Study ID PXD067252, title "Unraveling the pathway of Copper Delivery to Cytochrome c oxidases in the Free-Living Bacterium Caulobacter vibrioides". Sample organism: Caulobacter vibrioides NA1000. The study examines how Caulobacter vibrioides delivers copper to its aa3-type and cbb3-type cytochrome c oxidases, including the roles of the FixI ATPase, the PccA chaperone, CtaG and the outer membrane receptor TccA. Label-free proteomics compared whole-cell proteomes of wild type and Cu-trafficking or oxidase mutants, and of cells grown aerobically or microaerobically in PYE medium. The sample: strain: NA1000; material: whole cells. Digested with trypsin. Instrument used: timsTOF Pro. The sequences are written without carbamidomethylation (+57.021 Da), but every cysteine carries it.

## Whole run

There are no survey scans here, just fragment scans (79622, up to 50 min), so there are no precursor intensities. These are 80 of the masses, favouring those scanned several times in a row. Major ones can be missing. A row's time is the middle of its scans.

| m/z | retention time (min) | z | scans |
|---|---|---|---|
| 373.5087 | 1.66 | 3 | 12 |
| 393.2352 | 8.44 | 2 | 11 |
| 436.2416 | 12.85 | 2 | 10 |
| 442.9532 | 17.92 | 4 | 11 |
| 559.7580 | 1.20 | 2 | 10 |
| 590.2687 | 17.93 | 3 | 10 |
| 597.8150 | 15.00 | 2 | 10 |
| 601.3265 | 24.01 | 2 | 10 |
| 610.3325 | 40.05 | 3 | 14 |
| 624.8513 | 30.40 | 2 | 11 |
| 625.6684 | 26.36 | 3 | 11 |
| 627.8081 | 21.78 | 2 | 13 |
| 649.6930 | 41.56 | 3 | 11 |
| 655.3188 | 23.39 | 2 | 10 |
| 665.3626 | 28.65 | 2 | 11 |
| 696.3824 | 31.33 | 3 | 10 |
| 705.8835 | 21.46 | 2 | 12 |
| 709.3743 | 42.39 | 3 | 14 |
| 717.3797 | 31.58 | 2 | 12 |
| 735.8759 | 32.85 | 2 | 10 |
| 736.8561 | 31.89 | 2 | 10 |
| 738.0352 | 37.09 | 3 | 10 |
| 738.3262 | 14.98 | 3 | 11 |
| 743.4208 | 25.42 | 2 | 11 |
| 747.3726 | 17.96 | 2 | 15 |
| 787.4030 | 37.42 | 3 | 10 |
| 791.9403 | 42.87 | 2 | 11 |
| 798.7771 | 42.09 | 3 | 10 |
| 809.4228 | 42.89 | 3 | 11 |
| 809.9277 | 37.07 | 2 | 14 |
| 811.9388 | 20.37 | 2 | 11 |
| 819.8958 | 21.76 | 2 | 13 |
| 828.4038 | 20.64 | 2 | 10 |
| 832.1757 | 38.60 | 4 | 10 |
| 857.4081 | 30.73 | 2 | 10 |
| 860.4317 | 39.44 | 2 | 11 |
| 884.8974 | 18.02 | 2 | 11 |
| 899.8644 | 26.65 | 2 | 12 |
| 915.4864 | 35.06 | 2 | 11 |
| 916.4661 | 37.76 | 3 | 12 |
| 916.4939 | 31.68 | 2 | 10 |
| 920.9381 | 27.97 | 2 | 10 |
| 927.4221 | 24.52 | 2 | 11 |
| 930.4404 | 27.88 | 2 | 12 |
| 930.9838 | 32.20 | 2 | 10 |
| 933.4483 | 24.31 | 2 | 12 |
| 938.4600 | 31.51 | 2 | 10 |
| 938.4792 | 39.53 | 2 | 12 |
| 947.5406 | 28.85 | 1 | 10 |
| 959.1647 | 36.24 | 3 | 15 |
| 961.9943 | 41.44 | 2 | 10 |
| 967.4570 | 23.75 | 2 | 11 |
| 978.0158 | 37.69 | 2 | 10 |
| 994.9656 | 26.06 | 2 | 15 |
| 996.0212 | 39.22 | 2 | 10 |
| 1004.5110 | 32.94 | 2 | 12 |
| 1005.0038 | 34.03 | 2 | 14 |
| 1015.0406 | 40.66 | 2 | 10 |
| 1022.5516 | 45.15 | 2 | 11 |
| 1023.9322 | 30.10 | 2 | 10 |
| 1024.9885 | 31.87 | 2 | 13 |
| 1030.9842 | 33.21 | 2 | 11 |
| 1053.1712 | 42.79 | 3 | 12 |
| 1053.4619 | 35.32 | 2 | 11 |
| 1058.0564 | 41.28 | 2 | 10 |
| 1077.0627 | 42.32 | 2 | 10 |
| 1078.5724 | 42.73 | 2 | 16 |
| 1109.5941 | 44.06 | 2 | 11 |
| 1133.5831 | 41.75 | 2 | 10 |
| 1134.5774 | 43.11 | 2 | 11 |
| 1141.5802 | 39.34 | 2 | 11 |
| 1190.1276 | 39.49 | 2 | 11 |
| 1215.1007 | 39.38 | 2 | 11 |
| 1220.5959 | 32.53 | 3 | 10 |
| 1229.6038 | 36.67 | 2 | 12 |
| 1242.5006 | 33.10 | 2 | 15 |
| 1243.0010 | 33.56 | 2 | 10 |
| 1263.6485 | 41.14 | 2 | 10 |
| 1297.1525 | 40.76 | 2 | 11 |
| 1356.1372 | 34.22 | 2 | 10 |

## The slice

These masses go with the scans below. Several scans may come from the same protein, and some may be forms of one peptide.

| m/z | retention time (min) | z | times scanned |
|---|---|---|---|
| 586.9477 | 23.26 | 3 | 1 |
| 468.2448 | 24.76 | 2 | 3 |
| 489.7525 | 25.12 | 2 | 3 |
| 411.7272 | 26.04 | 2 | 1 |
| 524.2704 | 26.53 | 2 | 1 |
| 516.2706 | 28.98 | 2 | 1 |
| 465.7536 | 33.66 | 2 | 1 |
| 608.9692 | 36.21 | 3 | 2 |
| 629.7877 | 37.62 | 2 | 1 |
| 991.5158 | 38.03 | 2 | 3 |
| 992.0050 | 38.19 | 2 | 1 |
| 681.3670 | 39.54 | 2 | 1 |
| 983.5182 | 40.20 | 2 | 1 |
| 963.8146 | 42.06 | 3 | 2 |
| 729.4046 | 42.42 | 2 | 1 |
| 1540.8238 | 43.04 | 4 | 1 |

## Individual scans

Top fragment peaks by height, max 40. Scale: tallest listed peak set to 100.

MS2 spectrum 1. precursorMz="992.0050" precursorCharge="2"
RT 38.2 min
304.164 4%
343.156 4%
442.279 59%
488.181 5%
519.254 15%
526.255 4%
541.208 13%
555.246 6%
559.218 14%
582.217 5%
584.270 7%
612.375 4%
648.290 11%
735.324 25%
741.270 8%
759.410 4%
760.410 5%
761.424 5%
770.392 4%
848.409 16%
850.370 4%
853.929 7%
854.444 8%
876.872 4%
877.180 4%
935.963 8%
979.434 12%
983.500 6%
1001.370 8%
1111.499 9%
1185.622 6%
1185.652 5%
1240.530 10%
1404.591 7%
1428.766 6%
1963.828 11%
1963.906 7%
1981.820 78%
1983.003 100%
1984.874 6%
First choice: LYYN(+0.98)GSVGGQAIM(+15.99)GIPAVR, probability 85%; else other, probability 15%
From: Molybdopterin-guanine dinucleotide biosynthesis protein A (CCNA_02098, A0A0H3C9I1)
Peak assignments:
y4: 442.28
b4: 555.25
y6: 612.38
y7: 759.41
y17^2+: 853.93
prec-17^2+: 983.50
b11: 1111.50
y12: 1185.65
y15: 1428.77
prec: 1983.00

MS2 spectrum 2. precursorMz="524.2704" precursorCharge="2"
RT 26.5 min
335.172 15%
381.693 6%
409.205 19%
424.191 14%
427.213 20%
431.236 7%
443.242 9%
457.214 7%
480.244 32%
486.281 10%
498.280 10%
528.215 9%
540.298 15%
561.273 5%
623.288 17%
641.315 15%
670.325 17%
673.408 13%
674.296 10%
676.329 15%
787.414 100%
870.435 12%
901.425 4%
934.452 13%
First choice: LM(+15.99)LGHAFDK, probability 99%
From: Ribosomal-protein-alanine acetyltransferase (CCNA_00727, A0A0H3C652)
Peak assignments:
y3: 409.21
b4: 431.24
y4: 480.24
y7: 787.41
b8: 901.43
y8: 934.45

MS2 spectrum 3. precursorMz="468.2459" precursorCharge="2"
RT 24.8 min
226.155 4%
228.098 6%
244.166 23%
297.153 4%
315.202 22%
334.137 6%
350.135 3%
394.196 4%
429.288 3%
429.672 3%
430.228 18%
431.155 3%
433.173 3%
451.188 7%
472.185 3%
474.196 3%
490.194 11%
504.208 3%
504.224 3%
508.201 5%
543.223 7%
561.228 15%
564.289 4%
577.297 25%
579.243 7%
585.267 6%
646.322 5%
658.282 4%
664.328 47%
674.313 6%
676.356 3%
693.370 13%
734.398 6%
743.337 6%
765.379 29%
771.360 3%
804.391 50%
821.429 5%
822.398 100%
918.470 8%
First choice: LGTSFDAPK, probability 99%
From: Molybdopterin-guanine dinucleotide biosynthesis protein A (CCNA_02098, A0A0H3C9I1)
Peak assignments:
y2-18: 226.16
y2: 244.17
y3: 315.20
FDA internal: 334.14
SFD internal: 350.14
y4: 430.23
y5: 577.30
y6-18: 646.32
y6: 664.33
b7-18: 674.31
y7: 765.38
b8-18: 771.36
y8-18: 804.39
y8: 822.40

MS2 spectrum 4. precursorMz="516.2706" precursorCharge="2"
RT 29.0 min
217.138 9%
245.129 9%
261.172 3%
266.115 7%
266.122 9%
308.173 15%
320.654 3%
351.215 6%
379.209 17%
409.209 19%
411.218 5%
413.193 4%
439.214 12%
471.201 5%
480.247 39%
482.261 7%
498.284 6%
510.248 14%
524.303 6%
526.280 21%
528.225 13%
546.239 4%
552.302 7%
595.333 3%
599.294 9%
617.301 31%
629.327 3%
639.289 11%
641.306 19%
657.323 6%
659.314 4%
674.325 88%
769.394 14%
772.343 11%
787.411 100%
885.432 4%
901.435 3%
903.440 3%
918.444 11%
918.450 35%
Against scan 2, the neutral mass is about 16.00 Da lighter. The peaks in common include scan 2's y3, y4 and y7. Shifted by that mass: scan 2's b8 to 885.43, y8 to 918.45.
First choice: LMLGHAFDK, probability 99%
From: Ribosomal-protein-alanine acetyltransferase (CCNA_00727, A0A0H3C652)
Peak assignments:
a2: 217.14
b2: 245.13
LGH internal: 308.17
LGHA internal: 379.21
y3: 409.21
GHAF internal: 413.19
MLGH internal: 439.21
HAFD internal: 471.20
y4: 480.25
a5: 524.30
b5: 552.30
y5-18: 599.29
y5: 617.30
y6: 674.33
y7-18: 769.39
y7: 787.41
b8: 885.43
y8-17: 901.44
y8: 918.45

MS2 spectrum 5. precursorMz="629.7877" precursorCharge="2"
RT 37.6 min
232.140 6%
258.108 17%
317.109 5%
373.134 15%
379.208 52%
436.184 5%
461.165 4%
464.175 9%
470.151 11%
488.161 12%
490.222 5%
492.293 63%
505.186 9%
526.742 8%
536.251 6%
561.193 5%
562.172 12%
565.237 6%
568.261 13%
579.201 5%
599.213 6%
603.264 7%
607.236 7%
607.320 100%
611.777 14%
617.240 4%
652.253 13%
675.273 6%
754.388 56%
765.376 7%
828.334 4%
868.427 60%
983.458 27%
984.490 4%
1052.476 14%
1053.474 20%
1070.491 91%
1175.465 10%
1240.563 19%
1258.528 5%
First choice: not identified

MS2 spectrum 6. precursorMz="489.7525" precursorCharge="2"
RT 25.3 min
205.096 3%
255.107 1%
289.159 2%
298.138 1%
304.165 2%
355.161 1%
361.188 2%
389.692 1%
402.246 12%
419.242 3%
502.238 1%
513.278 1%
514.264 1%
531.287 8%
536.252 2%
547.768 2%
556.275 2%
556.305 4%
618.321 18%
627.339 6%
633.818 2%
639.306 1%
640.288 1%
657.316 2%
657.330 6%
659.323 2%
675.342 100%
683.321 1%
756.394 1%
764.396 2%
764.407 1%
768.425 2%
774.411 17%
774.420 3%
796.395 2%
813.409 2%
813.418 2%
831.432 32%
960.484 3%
First choice: FGVGSEINR, probability 99%
From: Molybdopterin-guanine dinucleotide biosynthesis protein A (CCNA_02098, A0A0H3C9I1)
Peak assignments:
b2: 205.10
y2: 289.16
b3: 304.17
b4: 361.19
y3: 402.25
y4-18: 513.28
y4-17: 514.26
y4: 531.29
y5: 618.32
y6-18: 657.33
y6: 675.34
y7-18: 756.39
y7: 774.41
y8-18: 813.42
y8: 831.43
Probable co-eluting peptide: QAGPEAFHAHLMR [z=3] - y3 419.24, y4 556.31, y5 627.34, y6 764.40

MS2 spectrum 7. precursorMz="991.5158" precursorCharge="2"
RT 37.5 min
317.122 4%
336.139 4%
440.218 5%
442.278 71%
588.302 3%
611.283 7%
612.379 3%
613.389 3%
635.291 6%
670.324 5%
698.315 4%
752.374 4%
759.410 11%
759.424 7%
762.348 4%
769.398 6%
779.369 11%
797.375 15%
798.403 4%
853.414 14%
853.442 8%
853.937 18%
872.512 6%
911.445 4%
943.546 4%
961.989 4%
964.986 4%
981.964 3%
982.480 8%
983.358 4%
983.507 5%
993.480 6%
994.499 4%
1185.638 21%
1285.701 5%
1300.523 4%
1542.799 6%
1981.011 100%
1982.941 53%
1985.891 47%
Against scan 1, the neutral mass is about 0.98 Da lighter. Shared peaks include that scan's y4, y6, y7 and y12. Moved by the same mass, divided by the ion's charge: that scan's y17^2+ to 853.44.
First choice: LYYNGSVGGQAIM(+15.99)GIPAVR, probability 99%
From: Molybdopterin-guanine dinucleotide biosynthesis protein A (CCNA_02098, A0A0H3C9I1)
Peak assignments:
b3: 440.22
y4: 442.28
b5: 611.28
y6: 612.38
a6: 670.32
b6: 698.32
y7: 759.42
b7-18: 779.37
b7: 797.38
y17^2+: 853.44
y8: 872.51
y9: 943.55
y12: 1185.64
y16: 1542.80

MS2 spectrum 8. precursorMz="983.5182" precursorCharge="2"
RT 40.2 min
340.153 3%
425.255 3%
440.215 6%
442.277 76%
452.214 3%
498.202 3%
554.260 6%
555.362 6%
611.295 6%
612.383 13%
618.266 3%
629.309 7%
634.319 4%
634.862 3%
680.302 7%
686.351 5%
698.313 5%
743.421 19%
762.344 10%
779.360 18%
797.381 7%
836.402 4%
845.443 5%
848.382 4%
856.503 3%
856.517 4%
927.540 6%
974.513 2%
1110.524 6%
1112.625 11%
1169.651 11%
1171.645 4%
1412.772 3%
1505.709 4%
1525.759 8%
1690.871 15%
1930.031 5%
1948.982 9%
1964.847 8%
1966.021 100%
Relative to scan 7, this peptide measures about 16.00 Da lighter. Shared peaks include scan 7's b3, b6, b7, y4 and y6. Moved by the same mass, divided by the ion's charge: scan 7's y7 to 743.42, y8 to 856.50, y9 to 927.54, y12 to 1169.65, y17^2+ to 845.44.
First choice: LYYNGSVGGQAIMGIPAVR, probability 99%
From: Molybdopterin-guanine dinucleotide biosynthesis protein A (CCNA_02098, A0A0H3C9I1)
Peak assignments:
y4-17: 425.26
b3: 440.22
y4: 442.28
YYNG internal: 498.20
b4: 554.26
y5: 555.36
y6: 612.38
y13^2+: 634.86
b6-18: 680.30
b6: 698.31
y7: 743.42
b7-18: 779.36
b7: 797.38
b8-18: 836.40
y17^2+: 845.44
y8: 856.50
y9: 927.54
prec-18^2+: 974.51
b11: 1110.52
y11: 1112.63
y12: 1169.65
y15: 1412.77
prec: 1966.02

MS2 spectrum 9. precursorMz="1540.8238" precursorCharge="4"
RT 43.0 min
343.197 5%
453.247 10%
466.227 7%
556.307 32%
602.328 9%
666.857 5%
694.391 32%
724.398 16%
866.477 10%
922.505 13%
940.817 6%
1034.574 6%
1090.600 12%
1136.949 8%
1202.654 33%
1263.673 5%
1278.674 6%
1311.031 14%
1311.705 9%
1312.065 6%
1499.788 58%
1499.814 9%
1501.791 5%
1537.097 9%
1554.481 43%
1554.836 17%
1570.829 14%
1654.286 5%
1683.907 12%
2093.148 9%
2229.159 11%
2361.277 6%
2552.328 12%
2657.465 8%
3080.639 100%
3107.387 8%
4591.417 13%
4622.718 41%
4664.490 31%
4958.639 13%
First choice: unassigned

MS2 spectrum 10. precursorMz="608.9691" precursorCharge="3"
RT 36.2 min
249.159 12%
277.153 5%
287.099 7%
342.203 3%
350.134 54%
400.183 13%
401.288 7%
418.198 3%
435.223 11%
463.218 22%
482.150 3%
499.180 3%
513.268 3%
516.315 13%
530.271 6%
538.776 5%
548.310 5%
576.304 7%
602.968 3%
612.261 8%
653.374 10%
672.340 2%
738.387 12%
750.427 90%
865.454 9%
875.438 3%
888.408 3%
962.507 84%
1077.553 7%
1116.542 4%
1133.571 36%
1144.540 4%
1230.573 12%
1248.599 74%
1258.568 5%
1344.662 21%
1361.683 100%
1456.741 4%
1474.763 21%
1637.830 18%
First choice: unidentified
Seems to contain ions of: GEYIIDGNPDPHDILR [z=3] - b3 350.13, y3 401.29, b4 463.22, y4 516.32, b5 576.30, y5 653.37, y6 750.43, y7 865.45, y8 962.51, y10 1133.57, y11 1248.60, y12 1361.68, y13 1474.76, y14 1637.83

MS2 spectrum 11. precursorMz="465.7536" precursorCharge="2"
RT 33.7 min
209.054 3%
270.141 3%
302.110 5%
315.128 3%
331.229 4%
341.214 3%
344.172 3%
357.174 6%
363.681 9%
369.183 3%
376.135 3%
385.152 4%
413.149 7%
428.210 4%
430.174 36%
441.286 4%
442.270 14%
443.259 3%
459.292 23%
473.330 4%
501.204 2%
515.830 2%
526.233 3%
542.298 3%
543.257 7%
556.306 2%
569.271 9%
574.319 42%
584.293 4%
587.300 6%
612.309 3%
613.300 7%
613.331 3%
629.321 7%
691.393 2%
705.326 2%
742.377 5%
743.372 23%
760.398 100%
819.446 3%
First choice: AVWDQLAK, probability 85%; else other, probability 15%
From: Molybdopterin-guanine dinucleotide biosynthesis protein A (CCNA_02098, A0A0H3C9I1)
Peak assignments:
y3: 331.23
DQL internal: 357.17
WDQ internal: 430.17
y4-17: 442.27
y4: 459.29
WDQL internal: 543.26
y5-18: 556.31
y5: 574.32
y6-18: 742.38
y6-17: 743.37
y6: 760.40

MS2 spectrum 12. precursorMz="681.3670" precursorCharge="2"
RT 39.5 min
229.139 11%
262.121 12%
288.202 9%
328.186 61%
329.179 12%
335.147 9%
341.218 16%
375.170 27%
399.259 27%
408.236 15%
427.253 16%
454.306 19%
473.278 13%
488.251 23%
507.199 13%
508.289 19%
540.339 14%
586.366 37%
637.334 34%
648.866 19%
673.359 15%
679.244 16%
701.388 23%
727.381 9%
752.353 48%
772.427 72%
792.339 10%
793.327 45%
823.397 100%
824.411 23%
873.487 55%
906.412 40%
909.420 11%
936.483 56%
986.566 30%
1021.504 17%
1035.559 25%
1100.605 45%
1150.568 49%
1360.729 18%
First choice: M(+15.99)LNLTADILQGR as its M+1 isotope, probability 99%
From: Ribosomal-protein-alanine acetyltransferase (CCNA_00727, A0A0H3C652)
Peak assignments:
NLT internal: 329.18
LNL internal: 341.22
b3: 375.17
y4: 473.28
b4: 488.25
y5: 586.37
prec-64^2+: 648.87
y6: 701.39
y7: 772.43
y8: 873.49
y9: 986.57
y10: 1100.61
prec: 1360.73

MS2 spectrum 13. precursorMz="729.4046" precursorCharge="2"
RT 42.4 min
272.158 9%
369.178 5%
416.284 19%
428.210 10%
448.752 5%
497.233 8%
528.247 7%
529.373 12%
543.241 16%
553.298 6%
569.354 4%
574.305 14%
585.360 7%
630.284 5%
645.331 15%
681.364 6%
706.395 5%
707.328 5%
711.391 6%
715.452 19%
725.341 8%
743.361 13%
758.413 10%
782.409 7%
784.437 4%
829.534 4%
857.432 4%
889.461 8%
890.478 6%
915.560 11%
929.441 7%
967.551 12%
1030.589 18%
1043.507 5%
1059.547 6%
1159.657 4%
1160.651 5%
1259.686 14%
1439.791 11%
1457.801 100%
First choice: PTTGADSIWIGVLK, probability 99%
From: Molybdopterin-guanine dinucleotide biosynthesis protein A (CCNA_02098, A0A0H3C9I1)
Peak assignments:
a3: 272.16
y4: 416.28
b5: 428.21
y5: 529.37
b6: 543.24
b7: 630.28
y6: 715.45
b8-18: 725.34
b8: 743.36
y8: 915.56
b9: 929.44
y9: 1030.59
y12: 1259.69
prec: 1457.80

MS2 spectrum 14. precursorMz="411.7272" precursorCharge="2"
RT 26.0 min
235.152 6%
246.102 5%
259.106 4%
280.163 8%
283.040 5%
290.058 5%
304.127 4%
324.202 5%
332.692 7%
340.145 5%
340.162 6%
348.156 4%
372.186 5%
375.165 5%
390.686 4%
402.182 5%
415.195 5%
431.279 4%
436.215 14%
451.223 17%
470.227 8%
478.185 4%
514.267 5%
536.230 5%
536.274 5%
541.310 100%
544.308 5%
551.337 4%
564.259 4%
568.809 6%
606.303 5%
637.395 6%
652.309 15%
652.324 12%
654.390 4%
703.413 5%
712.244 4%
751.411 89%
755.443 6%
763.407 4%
First choice: no reliable match

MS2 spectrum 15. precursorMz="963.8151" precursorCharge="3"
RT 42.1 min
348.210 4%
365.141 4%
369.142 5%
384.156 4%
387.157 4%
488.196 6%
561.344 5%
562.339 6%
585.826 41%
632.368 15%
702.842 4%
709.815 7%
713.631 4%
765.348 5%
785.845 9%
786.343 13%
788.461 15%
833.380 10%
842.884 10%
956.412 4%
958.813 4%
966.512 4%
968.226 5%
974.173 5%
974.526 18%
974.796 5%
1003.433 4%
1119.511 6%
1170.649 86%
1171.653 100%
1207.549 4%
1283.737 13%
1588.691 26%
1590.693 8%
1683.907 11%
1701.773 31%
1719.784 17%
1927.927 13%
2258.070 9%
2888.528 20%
First choice: GFVLHTDDFSSPDSTLPVADGVALTATR, probability 90%
From: UPF0301 protein CCNA_03506 (CCNA_03506, B8H5C6)
Peak assignments:
y5: 561.34
y12^2+: 585.83
y6: 632.37
b13^2+: 709.82
y8: 788.46
y10: 974.53
b10: 1119.51
y12: 1170.65
y12 13C: 1171.65
y13: 1283.74
b15-18: 1588.69
y17: 1683.91
b16-18: 1701.77
b16: 1719.78
b22: 2258.07

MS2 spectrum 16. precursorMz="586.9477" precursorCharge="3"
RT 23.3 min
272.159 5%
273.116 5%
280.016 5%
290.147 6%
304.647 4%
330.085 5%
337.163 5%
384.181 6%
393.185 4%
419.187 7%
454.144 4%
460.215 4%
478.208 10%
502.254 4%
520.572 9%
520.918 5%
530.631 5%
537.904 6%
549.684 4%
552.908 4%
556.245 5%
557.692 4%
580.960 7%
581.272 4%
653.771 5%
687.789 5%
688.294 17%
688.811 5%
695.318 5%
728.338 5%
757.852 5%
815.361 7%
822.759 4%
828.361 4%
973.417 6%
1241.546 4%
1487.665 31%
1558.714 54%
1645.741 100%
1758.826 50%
First choice: no reliable match

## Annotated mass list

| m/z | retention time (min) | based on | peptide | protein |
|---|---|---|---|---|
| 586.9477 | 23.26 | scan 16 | unassigned | - |
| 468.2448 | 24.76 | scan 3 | LGTSFDAPK | Molybdopterin-guanine dinucleotide biosynthesis protein A (A0A0H3C9I1) |
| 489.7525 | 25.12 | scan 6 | FGVGSEINR | Molybdopterin-guanine dinucleotide biosynthesis protein A (A0A0H3C9I1) |
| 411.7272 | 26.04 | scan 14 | unassigned | - |
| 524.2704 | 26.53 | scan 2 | LM(+15.99)LGHAFDK | Ribosomal-protein-alanine acetyltransferase (A0A0H3C652) |
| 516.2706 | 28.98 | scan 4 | LMLGHAFDK | Ribosomal-protein-alanine acetyltransferase (A0A0H3C652) |
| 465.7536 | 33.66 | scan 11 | AVWDQLAK | Molybdopterin-guanine dinucleotide biosynthesis protein A (A0A0H3C9I1) |
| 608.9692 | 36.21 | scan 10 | unassigned | - |
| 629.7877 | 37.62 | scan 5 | unassigned | - |
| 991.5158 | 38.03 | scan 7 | LYYNGSVGGQAIM(+15.99)GIPAVR | Molybdopterin-guanine dinucleotide biosynthesis protein A (A0A0H3C9I1) |
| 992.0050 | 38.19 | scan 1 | LYYN(+0.98)GSVGGQAIM(+15.99)GIPAVR | Molybdopterin-guanine dinucleotide biosynthesis protein A (A0A0H3C9I1) |
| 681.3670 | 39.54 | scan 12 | M(+15.99)LNLTADILQGR as its M+1 isotope | Ribosomal-protein-alanine acetyltransferase (A0A0H3C652) |
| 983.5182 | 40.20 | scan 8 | LYYNGSVGGQAIMGIPAVR | Molybdopterin-guanine dinucleotide biosynthesis protein A (A0A0H3C9I1) |
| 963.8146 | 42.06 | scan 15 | GFVLHTDDFSSPDSTLPVADGVALTATR | CCNA_03506 |
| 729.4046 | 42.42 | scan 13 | PTTGADSIWIGVLK | Molybdopterin-guanine dinucleotide biosynthesis protein A (A0A0H3C9I1) |
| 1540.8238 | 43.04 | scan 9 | unassigned | - |

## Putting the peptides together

- Scans 1, 3, 6, 7, 8, 11 and 13: 5 peptides of Molybdopterin-guanine dinucleotide biosynthesis protein A (CCNA_02098, A0A0H3C9I1). These scans cover residues 19-32, 98-105, 118-126, 179-197 and 270-278 of its 298 residues.
- Scans 2, 4 and 12: 2 peptides of Ribosomal-protein-alanine acetyltransferase (CCNA_00727, A0A0H3C652). These scans cover residues 1-12 and 118-126 of its 198 residues.